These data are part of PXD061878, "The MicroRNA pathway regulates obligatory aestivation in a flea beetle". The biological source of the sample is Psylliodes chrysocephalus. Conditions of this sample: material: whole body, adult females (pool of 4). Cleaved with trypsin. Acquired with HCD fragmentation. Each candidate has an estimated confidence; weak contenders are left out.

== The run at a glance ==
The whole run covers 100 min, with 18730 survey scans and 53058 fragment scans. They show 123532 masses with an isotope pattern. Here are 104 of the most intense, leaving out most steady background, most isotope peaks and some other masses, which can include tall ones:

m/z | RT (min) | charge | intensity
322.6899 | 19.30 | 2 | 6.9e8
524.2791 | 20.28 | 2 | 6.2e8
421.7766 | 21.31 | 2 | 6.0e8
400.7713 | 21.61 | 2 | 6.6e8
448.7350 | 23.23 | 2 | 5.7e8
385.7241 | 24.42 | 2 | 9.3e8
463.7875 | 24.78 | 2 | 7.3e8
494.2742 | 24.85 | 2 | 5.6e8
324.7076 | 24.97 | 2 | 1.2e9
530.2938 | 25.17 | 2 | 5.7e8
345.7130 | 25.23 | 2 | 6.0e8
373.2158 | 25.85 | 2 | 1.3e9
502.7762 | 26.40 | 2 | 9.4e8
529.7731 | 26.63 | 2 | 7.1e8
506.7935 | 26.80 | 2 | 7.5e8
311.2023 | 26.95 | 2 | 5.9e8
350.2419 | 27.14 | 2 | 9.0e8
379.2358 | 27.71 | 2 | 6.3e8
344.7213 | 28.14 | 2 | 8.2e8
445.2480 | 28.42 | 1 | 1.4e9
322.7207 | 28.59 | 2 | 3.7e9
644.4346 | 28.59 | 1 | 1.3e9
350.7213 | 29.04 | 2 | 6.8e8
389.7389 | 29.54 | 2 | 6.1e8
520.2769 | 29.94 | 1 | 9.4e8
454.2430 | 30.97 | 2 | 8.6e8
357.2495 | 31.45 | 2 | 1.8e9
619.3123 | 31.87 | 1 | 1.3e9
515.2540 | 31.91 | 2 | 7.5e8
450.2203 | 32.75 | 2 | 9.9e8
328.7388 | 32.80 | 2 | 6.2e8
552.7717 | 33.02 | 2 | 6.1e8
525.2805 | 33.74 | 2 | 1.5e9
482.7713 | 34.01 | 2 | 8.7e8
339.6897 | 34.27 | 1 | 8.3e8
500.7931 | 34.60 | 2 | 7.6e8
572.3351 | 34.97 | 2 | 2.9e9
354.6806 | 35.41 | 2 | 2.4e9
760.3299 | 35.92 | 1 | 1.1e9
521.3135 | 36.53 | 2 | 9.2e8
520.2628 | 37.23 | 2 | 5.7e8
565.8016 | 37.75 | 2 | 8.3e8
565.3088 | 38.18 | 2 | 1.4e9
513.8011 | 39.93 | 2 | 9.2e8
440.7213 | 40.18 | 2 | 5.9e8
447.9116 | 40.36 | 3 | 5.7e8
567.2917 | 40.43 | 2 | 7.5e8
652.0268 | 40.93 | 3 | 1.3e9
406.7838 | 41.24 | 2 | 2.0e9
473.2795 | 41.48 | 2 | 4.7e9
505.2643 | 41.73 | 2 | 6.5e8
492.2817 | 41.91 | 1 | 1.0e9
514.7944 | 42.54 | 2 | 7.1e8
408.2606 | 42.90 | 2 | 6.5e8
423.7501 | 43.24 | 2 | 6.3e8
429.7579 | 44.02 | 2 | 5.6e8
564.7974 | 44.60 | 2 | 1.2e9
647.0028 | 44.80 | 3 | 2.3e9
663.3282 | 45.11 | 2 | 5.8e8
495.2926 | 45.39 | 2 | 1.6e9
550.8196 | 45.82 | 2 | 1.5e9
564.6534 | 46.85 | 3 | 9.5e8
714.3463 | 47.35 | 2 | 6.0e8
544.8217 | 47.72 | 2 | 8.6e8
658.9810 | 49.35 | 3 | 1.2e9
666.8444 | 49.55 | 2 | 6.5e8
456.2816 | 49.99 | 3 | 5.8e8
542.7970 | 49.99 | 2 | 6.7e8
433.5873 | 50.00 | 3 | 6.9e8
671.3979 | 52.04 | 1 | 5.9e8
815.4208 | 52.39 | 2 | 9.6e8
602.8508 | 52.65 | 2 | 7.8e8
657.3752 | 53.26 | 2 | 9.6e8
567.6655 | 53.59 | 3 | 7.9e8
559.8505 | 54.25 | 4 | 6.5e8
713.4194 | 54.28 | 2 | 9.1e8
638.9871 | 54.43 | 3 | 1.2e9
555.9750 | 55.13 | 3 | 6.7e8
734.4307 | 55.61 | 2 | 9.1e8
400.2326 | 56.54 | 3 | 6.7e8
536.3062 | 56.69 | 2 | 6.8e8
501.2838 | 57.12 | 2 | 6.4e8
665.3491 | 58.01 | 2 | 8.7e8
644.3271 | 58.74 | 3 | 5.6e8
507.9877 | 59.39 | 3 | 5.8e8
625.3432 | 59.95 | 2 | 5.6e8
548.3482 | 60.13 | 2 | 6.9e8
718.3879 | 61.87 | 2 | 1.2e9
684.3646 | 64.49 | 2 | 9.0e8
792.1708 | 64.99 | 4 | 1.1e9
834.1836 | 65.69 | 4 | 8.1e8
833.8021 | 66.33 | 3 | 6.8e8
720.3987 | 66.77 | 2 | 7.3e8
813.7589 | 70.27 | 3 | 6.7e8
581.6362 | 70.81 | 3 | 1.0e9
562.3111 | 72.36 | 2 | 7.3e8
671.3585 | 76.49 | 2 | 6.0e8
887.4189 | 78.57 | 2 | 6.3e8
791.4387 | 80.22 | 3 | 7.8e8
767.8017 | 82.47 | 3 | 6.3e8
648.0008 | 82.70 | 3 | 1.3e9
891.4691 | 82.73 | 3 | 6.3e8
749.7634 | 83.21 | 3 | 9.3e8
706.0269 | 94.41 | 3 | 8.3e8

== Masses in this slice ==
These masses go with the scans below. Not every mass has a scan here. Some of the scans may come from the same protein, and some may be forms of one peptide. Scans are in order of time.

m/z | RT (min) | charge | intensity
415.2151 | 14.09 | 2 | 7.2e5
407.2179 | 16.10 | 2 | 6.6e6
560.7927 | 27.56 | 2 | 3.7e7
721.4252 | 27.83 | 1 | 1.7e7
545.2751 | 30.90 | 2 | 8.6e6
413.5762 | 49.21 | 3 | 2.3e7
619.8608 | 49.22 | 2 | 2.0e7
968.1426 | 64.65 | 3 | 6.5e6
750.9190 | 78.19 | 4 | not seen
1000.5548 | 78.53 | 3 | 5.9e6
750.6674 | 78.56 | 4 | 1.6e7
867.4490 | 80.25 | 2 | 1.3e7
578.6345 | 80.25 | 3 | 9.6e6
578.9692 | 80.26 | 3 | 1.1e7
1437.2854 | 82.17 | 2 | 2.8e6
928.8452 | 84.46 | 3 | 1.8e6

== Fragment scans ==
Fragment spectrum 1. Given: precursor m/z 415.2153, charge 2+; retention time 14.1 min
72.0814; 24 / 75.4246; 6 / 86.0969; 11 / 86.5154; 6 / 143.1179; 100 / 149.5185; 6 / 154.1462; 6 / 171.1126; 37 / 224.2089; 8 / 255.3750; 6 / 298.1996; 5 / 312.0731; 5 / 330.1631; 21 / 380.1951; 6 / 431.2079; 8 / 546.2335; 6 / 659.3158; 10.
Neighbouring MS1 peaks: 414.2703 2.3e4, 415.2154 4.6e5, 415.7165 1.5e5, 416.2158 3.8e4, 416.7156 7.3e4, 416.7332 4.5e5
Labelled peaks: 431.2079 y3+ +HM[+15.9949]K | 546.2335 y4+ +D | 659.3158 y5+ +L | 330.1631 y5++ | 171.1126 b2+ +AV | 143.1179 a2+ | 72.0814 imm. V | 86.0969 imm. L/I
Best candidate: AVLDHM[+15.9949]K 90%

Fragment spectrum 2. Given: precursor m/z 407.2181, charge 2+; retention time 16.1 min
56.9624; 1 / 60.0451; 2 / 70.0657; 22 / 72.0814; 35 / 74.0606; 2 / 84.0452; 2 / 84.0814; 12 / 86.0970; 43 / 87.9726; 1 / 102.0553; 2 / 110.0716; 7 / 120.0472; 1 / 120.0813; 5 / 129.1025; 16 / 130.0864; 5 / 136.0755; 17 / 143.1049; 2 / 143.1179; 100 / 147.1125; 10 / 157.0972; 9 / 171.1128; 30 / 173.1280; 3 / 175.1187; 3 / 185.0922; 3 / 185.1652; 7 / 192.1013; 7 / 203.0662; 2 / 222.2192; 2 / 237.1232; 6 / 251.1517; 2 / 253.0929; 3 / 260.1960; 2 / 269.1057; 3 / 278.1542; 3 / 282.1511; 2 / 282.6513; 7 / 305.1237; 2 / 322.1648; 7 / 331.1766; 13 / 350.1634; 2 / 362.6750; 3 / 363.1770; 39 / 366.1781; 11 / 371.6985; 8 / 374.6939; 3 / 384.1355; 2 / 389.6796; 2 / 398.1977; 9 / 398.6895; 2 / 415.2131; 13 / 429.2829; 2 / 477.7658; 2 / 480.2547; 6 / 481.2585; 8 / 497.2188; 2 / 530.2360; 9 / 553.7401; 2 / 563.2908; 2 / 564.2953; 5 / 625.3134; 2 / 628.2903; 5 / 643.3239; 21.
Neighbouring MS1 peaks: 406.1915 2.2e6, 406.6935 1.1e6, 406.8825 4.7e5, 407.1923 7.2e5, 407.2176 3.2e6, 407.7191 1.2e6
Relative to scan 1, this peptide measures about 15.99 Da lighter. Recurring here: scan 1's b2+. Moved by the same mass, divided by the ion's charge: that scan's y3+ to 415.2131, y4+ to 530.2360, y5+ to 643.3239, y5++ to 322.1648.
Labelled peaks: 147.1125 y1+ +K | 278.1542 y2+ +M | 415.2131 y3+ +H | 530.2360 y4+ +D | 643.3239 y5+ +L | 322.1648 y5++ | 371.6985 y6++ +V | 171.1128 b2+ +AV | 129.1025 y1-H2O+ | 130.0864 y1-NH3+ | 625.3134 y5-H2O+ | 143.1179 a2+ | 253.0929 int. DH | 269.1057 int. HM | 366.1781 int. LDH | 384.1355 int. DHM | 497.2188 int. LDHM | 72.0814 imm. V | 84.0814 imm. K-NH3 | 86.0970 imm. L/I | 110.0716 imm. H
Best candidate: AVLDHMK 99%

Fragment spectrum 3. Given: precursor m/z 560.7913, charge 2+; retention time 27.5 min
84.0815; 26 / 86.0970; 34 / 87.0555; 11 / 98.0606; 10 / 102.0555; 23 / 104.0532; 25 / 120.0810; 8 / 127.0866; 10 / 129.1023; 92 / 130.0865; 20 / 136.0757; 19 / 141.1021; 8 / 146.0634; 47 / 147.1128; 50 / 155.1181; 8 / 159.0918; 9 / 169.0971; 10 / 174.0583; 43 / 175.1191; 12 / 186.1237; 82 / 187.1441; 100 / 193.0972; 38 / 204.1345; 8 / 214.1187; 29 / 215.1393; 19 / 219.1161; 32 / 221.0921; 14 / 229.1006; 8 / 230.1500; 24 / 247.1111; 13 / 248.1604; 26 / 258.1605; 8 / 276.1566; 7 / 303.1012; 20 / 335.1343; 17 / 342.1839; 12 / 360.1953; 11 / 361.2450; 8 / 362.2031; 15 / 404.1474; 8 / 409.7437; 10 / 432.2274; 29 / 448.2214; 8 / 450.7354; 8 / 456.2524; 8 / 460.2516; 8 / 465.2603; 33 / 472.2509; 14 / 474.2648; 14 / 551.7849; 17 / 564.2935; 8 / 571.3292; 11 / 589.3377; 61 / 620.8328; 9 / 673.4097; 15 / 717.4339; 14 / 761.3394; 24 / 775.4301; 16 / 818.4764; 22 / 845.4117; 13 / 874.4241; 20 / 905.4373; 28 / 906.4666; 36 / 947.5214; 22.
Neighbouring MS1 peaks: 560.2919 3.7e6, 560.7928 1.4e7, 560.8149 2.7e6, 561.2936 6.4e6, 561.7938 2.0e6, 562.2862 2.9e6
Labelled peaks: 147.1128 y1+ +K | 248.1604 y2+ +T | 361.2450 y3+ +L | 589.3377 y5+ +PM | 717.4339 y6+ +K | 818.4764 y7+ +T | 409.7437 y7++ | 947.5214 y8+ +E | 474.2648 y8++ | 174.0583 b1+ +[+42.0106]-M | 303.1012 b2+ +E | 404.1474 b3+ +T | 129.1023 y1-H2O+ | 130.0865 y1-NH3+ | 230.1500 y2-H2O+ | 571.3292 y5-H2O+ | 465.2603 y8-H2O++ | 146.0634 a1+ | 551.7849 precursor-H2O++ | 342.1839 int. PML | 84.0815 imm. K-NH3 | 86.0970 imm. L/I | 102.0555 imm. E | 104.0532 imm. M
Best candidate: [+42.0106]-METKPMLTK 99%

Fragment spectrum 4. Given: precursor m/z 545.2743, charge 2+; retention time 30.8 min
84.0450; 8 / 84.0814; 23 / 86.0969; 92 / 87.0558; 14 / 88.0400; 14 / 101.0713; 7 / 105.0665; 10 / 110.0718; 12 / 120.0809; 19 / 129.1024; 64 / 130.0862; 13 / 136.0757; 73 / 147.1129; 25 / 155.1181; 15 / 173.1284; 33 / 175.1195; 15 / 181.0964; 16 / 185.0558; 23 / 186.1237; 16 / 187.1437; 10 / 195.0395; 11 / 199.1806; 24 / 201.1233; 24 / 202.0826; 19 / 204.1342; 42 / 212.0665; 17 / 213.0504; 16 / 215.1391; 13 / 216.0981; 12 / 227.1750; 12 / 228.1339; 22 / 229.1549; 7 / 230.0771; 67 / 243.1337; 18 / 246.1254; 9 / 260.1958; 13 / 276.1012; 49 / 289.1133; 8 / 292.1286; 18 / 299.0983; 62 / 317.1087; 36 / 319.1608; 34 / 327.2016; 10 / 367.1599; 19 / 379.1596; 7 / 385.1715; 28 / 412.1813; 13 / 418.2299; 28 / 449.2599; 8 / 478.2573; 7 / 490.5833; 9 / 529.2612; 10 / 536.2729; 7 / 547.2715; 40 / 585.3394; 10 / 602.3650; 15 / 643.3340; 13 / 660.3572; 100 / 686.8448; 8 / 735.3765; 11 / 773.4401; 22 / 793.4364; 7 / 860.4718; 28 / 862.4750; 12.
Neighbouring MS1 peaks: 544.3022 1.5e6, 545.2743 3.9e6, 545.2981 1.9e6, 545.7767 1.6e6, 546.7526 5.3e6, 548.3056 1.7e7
Labelled peaks: 147.1129 y1+ +K | 204.1342 y2+ +G | 319.1608 y3+ +D | 418.2299 y4+ +V | 547.2715 y5+ +E | 660.3572 y6+ +I | 773.4401 y7+ +I | 860.4718 y8+ +S | 230.0771 b2+ +DN | 317.1087 b3+ +S | 129.1024 y1-H2O+ | 130.0862 y1-NH3+ | 186.1237 y2-H2O+ | 529.2612 y5-H2O+ | 643.3340 y6-NH3+ | 212.0665 b2-H2O+ | 213.0504 b2-NH3+ | 299.0983 b3-H2O+ | 412.1813 b4-H2O+ | 88.0400 a1+ | 202.0826 a2+ | 289.1133 a3+ | 536.2729 precursor-H2O++ | 173.1284 int. SI-CO | 199.1806 int. II-CO | 201.1233 int. SI | 215.1391 int. IE-CO | 227.1750 int. II | 243.1337 int. IE | 84.0450 imm. E-H2O | 84.0814 imm. K-NH3 | 86.0969 imm. L/I | 87.0558 imm. N
Best candidate: DNSIIEVDGK 99%

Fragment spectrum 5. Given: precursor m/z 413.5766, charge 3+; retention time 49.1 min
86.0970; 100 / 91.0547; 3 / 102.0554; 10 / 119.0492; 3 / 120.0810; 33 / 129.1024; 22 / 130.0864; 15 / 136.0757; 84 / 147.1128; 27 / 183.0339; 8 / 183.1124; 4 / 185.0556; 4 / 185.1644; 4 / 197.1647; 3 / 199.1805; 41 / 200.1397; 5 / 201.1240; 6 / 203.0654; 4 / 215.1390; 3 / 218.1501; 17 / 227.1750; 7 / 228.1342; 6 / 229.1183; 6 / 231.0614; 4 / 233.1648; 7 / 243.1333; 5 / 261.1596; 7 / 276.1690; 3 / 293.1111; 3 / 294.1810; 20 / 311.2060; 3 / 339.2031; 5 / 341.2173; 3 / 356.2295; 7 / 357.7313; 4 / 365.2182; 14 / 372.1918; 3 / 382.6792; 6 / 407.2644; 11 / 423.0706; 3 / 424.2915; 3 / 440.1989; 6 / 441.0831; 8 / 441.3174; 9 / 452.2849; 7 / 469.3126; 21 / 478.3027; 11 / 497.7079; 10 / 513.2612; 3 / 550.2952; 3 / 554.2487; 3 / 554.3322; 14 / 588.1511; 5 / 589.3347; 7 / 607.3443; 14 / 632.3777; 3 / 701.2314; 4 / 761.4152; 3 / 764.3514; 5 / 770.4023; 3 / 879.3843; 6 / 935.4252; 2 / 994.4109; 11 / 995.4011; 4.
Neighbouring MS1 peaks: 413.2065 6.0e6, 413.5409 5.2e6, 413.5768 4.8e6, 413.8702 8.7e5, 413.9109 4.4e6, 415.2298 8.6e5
Labelled peaks: 147.1128 y1+ +K | 218.1501 y2+ +A | 365.2182 y3+ +F | 183.1124 y3++ | 478.3027 y4+ +L | 607.3443 y5+ +E | 770.4023 y6+ +Y | 356.2295 b3+ +KLN | 469.3126 b4+ +I | 632.3777 b5+ +Y | 761.4152 b6+ +E | 129.1024 y1-H2O+ | 130.0864 y1-NH3+ | 200.1397 y2-H2O+ | 201.1240 y2-NH3+ | 589.3347 y5-H2O+ | 339.2031 b3-NH3+ | 452.2849 b4-NH3+ | 441.3174 a4+ | 215.1390 int. EL-CO | 228.1342 int. LN | 233.1648 int. LF-CO | 243.1333 int. EL | 261.1596 int. LF | 293.1111 int. YE | 341.2173 int. LNI | 86.0970 imm. L/I | 102.0554 imm. E | 120.0810 imm. F | 136.0757 imm. Y
Best candidate: KLNIYELFAK 99%

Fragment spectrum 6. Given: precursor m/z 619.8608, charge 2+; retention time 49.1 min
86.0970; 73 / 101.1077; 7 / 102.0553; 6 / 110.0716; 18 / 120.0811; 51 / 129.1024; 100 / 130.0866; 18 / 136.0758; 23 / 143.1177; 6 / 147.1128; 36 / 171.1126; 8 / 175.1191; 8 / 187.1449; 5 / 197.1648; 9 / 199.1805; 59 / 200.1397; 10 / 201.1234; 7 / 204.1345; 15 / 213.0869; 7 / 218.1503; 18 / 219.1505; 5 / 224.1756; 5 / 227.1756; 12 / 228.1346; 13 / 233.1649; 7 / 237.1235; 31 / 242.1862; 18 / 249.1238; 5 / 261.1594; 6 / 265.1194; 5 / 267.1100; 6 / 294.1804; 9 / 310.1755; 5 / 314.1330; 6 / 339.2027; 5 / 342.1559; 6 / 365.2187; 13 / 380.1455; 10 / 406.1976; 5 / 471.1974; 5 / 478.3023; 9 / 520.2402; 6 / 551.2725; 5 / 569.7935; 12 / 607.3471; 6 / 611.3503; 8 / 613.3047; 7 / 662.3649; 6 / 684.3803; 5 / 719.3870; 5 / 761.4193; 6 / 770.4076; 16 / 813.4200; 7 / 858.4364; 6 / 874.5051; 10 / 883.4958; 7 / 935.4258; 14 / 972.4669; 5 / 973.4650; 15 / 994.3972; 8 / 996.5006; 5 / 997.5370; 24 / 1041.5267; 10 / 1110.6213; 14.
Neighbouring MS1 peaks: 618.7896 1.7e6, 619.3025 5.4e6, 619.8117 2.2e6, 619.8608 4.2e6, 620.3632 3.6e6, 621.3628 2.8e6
Same neutral mass as scan 5, at another charge and at about the same time. The peaks in common include that scan's b6+, y1+, y2+, y3+, y4+, y5+ and y6+.
Labelled peaks: 147.1128 y1+ +K | 218.1503 y2+ +A | 365.2187 y3+ +F | 478.3023 y4+ +L | 607.3471 y5+ +E | 770.4076 y6+ +Y | 883.4958 y7+ +I | 997.5370 y8+ +N | 1110.6213 y9+ +L | 242.1862 b2+ +KL | 761.4193 b6+ | 874.5051 b7+ +L | 129.1024 y1-H2O+ | 130.0866 y1-NH3+ | 200.1397 y2-H2O+ | 201.1234 y2-NH3+ | 224.1756 b2-H2O+ | 339.2027 b3-NH3+ | 101.1077 a1+ | 611.3503 precursor-NH3++ | 228.1346 int. LN | 233.1649 int. LF-CO | 261.1594 int. LF | 406.1976 int. IYE | 520.2402 int. NIYE | 86.0970 imm. L/I | 102.0553 imm. E | 120.0811 imm. F | 136.0758 imm. Y
Best candidate: KLNIYELFAK 99%

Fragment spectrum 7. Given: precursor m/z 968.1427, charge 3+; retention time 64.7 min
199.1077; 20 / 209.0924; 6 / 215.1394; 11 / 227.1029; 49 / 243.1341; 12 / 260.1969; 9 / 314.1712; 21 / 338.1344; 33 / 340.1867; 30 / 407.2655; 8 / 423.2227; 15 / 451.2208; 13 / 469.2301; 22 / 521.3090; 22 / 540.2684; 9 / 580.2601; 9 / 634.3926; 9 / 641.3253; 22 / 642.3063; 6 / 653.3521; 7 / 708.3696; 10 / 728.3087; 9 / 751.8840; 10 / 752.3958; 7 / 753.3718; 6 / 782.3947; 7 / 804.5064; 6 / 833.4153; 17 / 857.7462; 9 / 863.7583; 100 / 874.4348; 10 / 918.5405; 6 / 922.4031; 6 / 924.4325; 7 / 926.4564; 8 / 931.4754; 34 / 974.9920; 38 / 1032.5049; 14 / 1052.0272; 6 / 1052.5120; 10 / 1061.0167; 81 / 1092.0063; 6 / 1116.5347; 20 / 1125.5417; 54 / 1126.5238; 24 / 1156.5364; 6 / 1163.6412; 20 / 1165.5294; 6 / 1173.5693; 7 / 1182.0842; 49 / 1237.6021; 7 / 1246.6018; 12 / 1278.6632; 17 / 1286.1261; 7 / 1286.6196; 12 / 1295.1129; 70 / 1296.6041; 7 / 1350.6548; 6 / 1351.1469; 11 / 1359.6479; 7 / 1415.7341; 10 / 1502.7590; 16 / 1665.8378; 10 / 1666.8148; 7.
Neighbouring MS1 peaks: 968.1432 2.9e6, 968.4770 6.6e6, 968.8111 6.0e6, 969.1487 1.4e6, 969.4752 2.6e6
Labelled peaks: 260.1969 y2+ +IK | 407.2655 y3+ +F | 521.3090 y4+ +N | 634.3926 y5+ +I | 918.5405 y8+ +NGL | 1163.6412 y11+ +GST | 1278.6632 y12+ +D | 1415.7341 y13+ +H | 708.3696 y13++ | 1502.7590 y14+ +S | 751.8840 y14++ | 1665.8378 y15+ +Y | 833.4153 y15++ | 931.4754 y17++ +PV | 974.9920 y18++ +S | 1032.5049 y19++ +D | 1061.0167 y20++ +G | 1125.5417 y21++ +E | 1182.0842 y22++ +L | 1246.6018 y23++ +E | 863.7583 y24+++ +P | 1359.6479 y25++ +E | 314.1712 b3+ +AIE | 540.2684 b5+ +PE | 653.3521 b6+ +L | 782.3947 b7+ +E | 1237.6021 b12+ | 874.4348 y16-NH3++ | 1052.5120 y20-NH3++ | 1116.5347 y21-H2O++ | 1173.5693 y22-NH3++ | 1286.1261 y24-H2O++ | 1286.6196 y24-NH3++ | 1350.6548 y25-H2O++ | 1351.1469 y25-NH3++ | 199.1077 int. EP-CO | 209.0924 int. EP-H2O | 215.1394 int. IE-CO | 227.1029 int. EP | 243.1341 int. IE | 340.1867 int. IEP | 469.2301 int. IEPE
Best candidate: AIEPELEGDSPVYSHDGSTNGLINFIK 99%

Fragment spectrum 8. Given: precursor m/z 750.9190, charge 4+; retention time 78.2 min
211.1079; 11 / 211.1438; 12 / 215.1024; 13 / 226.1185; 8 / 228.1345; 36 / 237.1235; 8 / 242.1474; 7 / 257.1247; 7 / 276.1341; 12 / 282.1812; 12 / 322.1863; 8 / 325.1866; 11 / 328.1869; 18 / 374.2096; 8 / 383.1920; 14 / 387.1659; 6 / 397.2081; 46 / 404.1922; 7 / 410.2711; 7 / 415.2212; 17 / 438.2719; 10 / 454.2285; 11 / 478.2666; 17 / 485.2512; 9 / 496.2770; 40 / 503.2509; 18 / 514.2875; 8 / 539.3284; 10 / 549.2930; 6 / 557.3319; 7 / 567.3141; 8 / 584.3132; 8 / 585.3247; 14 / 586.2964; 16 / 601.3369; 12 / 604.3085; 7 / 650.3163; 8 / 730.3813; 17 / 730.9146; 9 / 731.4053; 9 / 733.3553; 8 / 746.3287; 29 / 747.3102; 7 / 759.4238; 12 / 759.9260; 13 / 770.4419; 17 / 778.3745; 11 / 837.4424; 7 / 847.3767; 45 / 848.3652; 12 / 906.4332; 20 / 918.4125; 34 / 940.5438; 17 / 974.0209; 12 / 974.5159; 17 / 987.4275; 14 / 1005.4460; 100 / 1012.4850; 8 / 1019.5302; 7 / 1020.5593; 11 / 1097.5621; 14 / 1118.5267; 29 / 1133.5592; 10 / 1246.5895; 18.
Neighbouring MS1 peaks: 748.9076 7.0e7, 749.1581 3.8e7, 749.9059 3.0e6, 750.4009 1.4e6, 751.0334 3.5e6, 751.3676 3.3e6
Labelled peaks: 478.2666 y4+ | 1020.5593 y9+ | 730.9146 y13++ | 759.4238 y14++ +G | 974.0209 y19++ | 557.3319 b5+ | 770.4419 b7+ +VN | 940.5438 b9+ +IG | 759.9260 y14++ iso1 | 974.5159 y19++ iso1
Best candidate: KITDVVNIGIGGSDLGPLMVTEALKPFSK via the M+1 peak 90%

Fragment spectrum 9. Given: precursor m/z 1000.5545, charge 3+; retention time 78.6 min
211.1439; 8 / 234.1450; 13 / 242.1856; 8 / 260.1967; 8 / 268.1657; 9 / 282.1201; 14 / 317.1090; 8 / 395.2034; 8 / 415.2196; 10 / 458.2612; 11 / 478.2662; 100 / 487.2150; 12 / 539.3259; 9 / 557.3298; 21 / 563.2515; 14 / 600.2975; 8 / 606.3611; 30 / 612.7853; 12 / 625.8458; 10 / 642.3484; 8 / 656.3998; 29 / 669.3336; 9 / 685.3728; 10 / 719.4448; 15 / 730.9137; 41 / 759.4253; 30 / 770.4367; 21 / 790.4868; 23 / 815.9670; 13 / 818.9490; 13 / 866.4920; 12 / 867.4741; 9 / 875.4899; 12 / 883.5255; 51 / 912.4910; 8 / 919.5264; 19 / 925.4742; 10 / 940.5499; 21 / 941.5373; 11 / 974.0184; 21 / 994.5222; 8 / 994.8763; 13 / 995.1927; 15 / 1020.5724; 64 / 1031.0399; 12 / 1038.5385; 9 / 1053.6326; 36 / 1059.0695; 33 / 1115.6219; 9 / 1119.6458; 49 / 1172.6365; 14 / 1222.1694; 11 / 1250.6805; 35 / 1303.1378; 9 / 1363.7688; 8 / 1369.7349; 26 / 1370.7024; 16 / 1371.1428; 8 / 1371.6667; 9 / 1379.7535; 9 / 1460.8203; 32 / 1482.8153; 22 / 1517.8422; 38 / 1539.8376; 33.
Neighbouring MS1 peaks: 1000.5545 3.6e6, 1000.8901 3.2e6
Labelled peaks: 234.1450 y2+ +SK | 478.2662 y4+ +PF | 606.3611 y5+ +K | 719.4448 y6+ +L | 790.4868 y7+ +A | 919.5264 y8+ +E | 1020.5724 y9+ +T | 1119.6458 y10+ +V | 1250.6805 y11+ +M | 625.8458 y11++ | 1363.7688 y12+ +L | 1460.8203 y13+ +P | 730.9137 y13++ | 1517.8422 y14+ +G | 759.4253 y14++ | 815.9670 y15++ +L | 974.0184 y19++ | 1059.0695 y21++ +GI | 1115.6219 y22++ +I | 1172.6365 y23++ +N | 1222.1694 y24++ +V | 242.1856 b2+ +KI | 458.2612 b4+ +TD | 557.3298 b5+ +V | 656.3998 b6+ +V | 770.4367 b7+ +N | 883.5255 b8+ +I | 940.5499 b9+ +G | 1053.6326 b10+ +I | 1369.7349 b14+ | 685.3728 b14++ | 1482.8153 b15+ +L | 1539.8376 b16+ +G | 818.9490 b17++ +P | 875.4899 b18++ +L | 866.4920 b8-NH3+ | 994.8763 precursor-NH3+++ | 211.1439 int. PL | 268.1657 int. LGP | 317.1090 int. GGSD | 415.2196 int. TDVV
Best candidate: KITDVVNIGIGGSDLGPLMVTEALKPFSK 99%

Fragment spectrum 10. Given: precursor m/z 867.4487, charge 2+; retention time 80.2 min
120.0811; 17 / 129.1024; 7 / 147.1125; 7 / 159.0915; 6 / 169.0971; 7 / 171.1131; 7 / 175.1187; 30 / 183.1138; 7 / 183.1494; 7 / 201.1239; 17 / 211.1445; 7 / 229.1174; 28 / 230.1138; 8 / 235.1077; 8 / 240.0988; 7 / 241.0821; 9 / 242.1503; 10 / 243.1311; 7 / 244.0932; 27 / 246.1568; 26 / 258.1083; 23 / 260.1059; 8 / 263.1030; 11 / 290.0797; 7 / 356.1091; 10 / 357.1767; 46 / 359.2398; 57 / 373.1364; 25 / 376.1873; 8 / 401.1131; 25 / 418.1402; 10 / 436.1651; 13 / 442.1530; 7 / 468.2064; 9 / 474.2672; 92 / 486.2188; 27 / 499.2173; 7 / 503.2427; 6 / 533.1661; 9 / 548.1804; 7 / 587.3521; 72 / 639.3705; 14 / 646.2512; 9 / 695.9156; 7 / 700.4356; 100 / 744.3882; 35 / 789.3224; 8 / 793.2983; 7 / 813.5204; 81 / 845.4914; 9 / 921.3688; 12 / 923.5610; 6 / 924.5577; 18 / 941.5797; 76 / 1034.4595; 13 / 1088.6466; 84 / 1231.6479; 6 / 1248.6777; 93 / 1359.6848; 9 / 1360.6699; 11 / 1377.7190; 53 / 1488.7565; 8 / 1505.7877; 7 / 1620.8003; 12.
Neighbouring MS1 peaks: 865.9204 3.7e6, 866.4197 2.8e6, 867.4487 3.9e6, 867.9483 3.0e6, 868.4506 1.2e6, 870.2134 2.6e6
Labelled peaks: 175.1187 y1+ +R | 246.1568 y2+ +A | 359.2398 y3+ +L | 474.2672 y4+ +D | 587.3521 y5+ +I | 700.4356 y6+ +L | 813.5204 y7+ +L | 941.5797 y8+ +Q | 1088.6466 y9+ +F | 1248.6777 y10+ +C[+57.0215] | 1377.7190 y11+ +E | 1505.7877 y12+ +Q | 1620.8003 y13+ +D | 229.1174 b2+ +ID | 357.1767 b3+ +Q | 486.2188 b4+ +E | 646.2512 b5+ +C[+57.0215] | 921.3688 b7+ +FQ | 1034.4595 b8+ +L | 923.5610 y8-H2O+ | 924.5577 y8-NH3+ | 1231.6479 y10-NH3+ | 744.3882 y12-H2O++ | 468.2064 b4-H2O+ | 201.1239 a2+ | 230.1138 int. QE-CO | 240.0988 int. QE-H2O | 242.1503 int. QL | 244.0932 int. DQ | 258.1083 int. QE | 290.0797 int. EC[+57.0215] | 373.1364 int. DQE | 418.1402 int. QEC[+57.0215] | 436.1651 int. C[+57.0215]FQ | 533.1661 int. DQEC[+57.0215] | 120.0811 imm. F
Best candidate: IDQEC[+57.0215]FQLLIDLAR 99%

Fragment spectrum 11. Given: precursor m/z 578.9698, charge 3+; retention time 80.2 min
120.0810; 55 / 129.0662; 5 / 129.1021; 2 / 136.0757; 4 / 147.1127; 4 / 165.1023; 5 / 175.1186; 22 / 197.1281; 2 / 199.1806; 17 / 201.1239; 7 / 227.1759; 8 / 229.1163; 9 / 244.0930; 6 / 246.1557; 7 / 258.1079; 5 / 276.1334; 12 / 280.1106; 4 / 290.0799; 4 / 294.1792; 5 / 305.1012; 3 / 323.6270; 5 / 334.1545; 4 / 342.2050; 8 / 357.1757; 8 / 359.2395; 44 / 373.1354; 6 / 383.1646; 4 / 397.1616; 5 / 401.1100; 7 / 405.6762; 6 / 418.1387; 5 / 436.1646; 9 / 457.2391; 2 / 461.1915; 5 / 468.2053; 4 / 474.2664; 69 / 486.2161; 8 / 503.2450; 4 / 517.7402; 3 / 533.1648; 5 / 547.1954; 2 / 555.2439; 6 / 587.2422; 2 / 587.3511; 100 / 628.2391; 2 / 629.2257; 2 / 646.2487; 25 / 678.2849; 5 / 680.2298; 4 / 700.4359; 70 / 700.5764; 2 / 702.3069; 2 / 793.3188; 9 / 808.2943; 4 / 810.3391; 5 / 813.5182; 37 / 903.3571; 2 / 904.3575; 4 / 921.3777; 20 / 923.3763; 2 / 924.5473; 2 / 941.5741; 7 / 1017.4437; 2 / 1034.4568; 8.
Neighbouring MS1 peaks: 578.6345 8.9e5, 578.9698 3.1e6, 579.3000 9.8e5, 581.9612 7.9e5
Labelled peaks: 175.1186 y1+ +R | 246.1557 y2+ +A | 359.2395 y3+ +L | 474.2664 y4+ +D | 587.3511 y5+ +I | 294.1792 y5++ | 700.4359 y6+ +L | 813.5182 y7+ +L | 941.5741 y8+ +Q | 229.1163 b2+ +ID | 357.1757 b3+ +Q | 486.2161 b4+ +E | 646.2487 b5+ +C[+57.0215] | 793.3188 b6+ +F | 921.3777 b7+ +Q | 1034.4568 b8+ +L | 457.2391 y4-NH3+ | 342.2050 y6-NH3++ | 924.5473 y8-NH3+ | 468.2053 b4-H2O+ | 628.2391 b5-H2O+ | 629.2257 b5-NH3+ | 903.3571 b7-H2O+ | 904.3575 b7-NH3+ | 1017.4437 b8-NH3+ | 201.1239 a2+ | 199.1806 int. LL-CO | 227.1759 int. LL | 244.0930 int. DQ | 258.1079 int. QE | 276.1334 int. FQ | 290.0799 int. EC[+57.0215] | 373.1354 int. DQE | 418.1387 int. QEC[+57.0215] | 436.1646 int. C[+57.0215]FQ | 533.1648 int. DQEC[+57.0215] | 120.0810 imm. F
Best candidate: IDQEC[+57.0215]FQLLIDLAR via the M+1 peak 99%

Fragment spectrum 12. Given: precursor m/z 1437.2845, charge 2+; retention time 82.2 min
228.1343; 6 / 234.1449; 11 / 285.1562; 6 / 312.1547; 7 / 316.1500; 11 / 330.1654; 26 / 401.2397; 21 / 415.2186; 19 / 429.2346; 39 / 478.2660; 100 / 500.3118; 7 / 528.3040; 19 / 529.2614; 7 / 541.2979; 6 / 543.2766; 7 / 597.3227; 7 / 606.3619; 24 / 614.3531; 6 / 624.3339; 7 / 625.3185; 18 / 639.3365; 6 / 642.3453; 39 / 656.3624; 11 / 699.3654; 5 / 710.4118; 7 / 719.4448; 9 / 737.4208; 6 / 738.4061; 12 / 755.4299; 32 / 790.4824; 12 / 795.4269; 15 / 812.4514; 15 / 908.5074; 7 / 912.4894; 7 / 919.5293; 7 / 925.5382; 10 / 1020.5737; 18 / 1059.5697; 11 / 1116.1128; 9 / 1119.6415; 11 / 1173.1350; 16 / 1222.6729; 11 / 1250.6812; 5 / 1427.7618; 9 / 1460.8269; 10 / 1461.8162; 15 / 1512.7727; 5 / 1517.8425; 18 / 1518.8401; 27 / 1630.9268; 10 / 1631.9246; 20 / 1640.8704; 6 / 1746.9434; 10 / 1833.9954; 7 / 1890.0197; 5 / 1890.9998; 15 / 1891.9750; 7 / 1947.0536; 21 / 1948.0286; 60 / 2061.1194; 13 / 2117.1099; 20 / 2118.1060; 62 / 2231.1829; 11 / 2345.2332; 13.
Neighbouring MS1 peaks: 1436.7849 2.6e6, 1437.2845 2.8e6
Labelled peaks: 234.1449 y2+ +SK | 478.2660 y4+ +PF | 606.3619 y5+ +K | 719.4448 y6+ +L | 790.4824 y7+ +A | 919.5293 y8+ +E | 1020.5737 y9+ +T | 1119.6415 y10+ +V | 1250.6812 y11+ +M | 1460.8269 y13+ +PL | 1517.8425 y14+ +G | 1630.9268 y15+ +L | 1890.0197 y18+ +GSD | 330.1654 b3+ +ITD | 429.2346 b4+ +V | 528.3040 b5+ +V | 642.3453 b6+ +N | 755.4299 b7+ +I | 812.4514 b8+ +G | 925.5382 b9+ +I | 312.1547 b3-H2O+ | 624.3339 b6-H2O+ | 625.3185 b6-NH3+ | 737.4208 b7-H2O+ | 738.4061 b7-NH3+ | 795.4269 b8-NH3+ | 908.5074 b9-NH3+ | 401.2397 a4+ | 500.3118 a5+ | 614.3531 a6+ | 1427.7618 precursor-NH3++ | 228.1343 int. NI | 285.1562 int. NIG | 316.1500 int. TDV | 415.2186 int. TDVV | 1518.8401 y14+ iso1 | 1631.9246 y15+ iso1
Best candidate: ITDVVNIGIGGSDLGPLMVTEALKPFSK via the M+2 peak 99%

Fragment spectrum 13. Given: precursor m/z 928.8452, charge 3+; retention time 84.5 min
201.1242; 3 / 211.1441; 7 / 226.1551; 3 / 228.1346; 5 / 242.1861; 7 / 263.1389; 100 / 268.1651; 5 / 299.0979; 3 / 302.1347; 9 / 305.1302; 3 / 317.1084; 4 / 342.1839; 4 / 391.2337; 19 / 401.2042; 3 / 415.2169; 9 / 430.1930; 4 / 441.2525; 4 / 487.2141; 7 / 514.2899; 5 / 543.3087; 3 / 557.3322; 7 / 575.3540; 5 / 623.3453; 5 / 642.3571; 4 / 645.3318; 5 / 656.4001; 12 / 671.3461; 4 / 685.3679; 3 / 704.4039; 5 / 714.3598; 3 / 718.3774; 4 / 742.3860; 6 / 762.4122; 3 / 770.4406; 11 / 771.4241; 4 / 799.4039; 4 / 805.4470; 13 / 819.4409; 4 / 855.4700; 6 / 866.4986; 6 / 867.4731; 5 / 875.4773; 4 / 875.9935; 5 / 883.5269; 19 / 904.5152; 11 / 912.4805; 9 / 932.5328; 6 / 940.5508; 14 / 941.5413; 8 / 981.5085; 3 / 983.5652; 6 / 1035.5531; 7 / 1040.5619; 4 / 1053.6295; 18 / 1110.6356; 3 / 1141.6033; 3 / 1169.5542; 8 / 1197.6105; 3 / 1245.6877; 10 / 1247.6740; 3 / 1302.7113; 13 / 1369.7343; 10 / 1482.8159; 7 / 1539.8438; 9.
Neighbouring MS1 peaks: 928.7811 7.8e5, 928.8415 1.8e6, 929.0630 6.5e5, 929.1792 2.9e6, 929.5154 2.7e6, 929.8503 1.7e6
Relative to scan 9, the neutral mass is about 215.13 Da lighter. Shared peaks include scan 9's b7+, b8+, b9+, b10+, b14+, b14++, b15+ and b16+. Shifted by that mass: that scan's y4+ to 263.1389 (y2+ here), y5+ to 391.2337 (y3+ here), y7+ to 575.3540 (y5+ here), y8+ to 704.4039 (y6+ here), y9+ to 805.4470 (y7+ here).
Labelled peaks: 263.1389 y2+ +PF | 391.2337 y3+ +K | 575.3540 y5+ +AL | 704.4039 y6+ +E | 805.4470 y7+ +T | 904.5152 y8+ +V | 1035.5531 y9+ +M | 1245.6877 y11+ +PL | 623.3453 y11++ | 1302.7113 y12+ +G | 242.1861 b2+ +KI | 557.3322 b5+ +TDV | 656.4001 b6+ +V | 770.4406 b7+ +N | 883.5269 b8+ +I | 940.5508 b9+ +G | 1053.6295 b10+ +I | 1110.6356 b11+ +G | 1369.7343 b14+ +GSD | 685.3679 b14++ | 1482.8159 b15+ +L | 1539.8438 b16+ +G | 866.4986 b8-NH3+ | 201.1242 int. VT | 211.1441 int. PL | 226.1551 int. KP | 228.1346 int. NI | 268.1651 int. LGP | 302.1347 int. TEA | 317.1084 int. GGSD | 342.1839 int. PLM | 401.2042 int. VTEA | 415.2169 int. TDVV | 441.2525 int. PLMV | 671.3461 int. PLMVTE
Best candidate: KITDVVNIGIGGSDLGPLMVTEALKPF 99%

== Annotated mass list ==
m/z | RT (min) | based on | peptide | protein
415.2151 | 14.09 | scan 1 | AVLDHM[+15.9949]K | Glucose-6-phosphate isomerase (A0A9P0CXS1)
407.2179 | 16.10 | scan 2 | AVLDHMK | Glucose-6-phosphate isomerase (A0A9P0CXS1)
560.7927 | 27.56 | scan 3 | [+42.0106]-METKPMLTK | Glucose-6-phosphate isomerase (A0A9P0CXS1)
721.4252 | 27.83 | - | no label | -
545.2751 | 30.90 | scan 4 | DNSIIEVDGK | Glucose-6-phosphate isomerase (A0A9P0CXS1)
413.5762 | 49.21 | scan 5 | KLNIYELFAK | Glucose-6-phosphate isomerase (A0A9P0CXS1)
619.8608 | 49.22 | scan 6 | KLNIYELFAK | Glucose-6-phosphate isomerase (A0A9P0CXS1)
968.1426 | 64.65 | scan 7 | AIEPELEGDSPVYSHDGSTNGLINFIK | a variant or close relative of Glucose-6-phosphate isomerase (A0A9P0CXS1)
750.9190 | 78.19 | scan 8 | KITDVVNIGIGGSDLGPLMVTEALKPFSK via the M+1 peak | Glucose-6-phosphate isomerase (A0A9P0CXS1)
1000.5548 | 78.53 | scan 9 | KITDVVNIGIGGSDLGPLMVTEALKPFSK | Glucose-6-phosphate isomerase (A0A9P0CXS1)
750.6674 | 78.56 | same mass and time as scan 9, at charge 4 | KITDVVNIGIGGSDLGPLMVTEALKPFSK | Glucose-6-phosphate isomerase (A0A9P0CXS1)
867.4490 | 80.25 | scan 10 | IDQEC[+57.0215]FQLLIDLAR | Glucose-6-phosphate isomerase (A0A9P0CXS1)
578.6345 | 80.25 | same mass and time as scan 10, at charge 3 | IDQEC[+57.0215]FQLLIDLAR | Glucose-6-phosphate isomerase (A0A9P0CXS1)
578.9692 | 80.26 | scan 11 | IDQEC[+57.0215]FQLLIDLAR via the M+1 peak | Glucose-6-phosphate isomerase (A0A9P0CXS1)
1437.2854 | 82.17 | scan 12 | ITDVVNIGIGGSDLGPLMVTEALKPFSK via the M+2 peak | Glucose-6-phosphate isomerase (A0A9P0CXS1)
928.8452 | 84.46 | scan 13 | KITDVVNIGIGGSDLGPLMVTEALKPF | Glucose-6-phosphate isomerase (A0A9P0CXS1)

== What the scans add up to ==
- Scans 1, 2, 3, 4, 5, 6, 7, 8, 9, 10, 11, 12 and 13: 9 peptides of Glucose-6-phosphate isomerase (PSYICH_LOCUS11552, A0A9P0CXS1) or of its close relatives.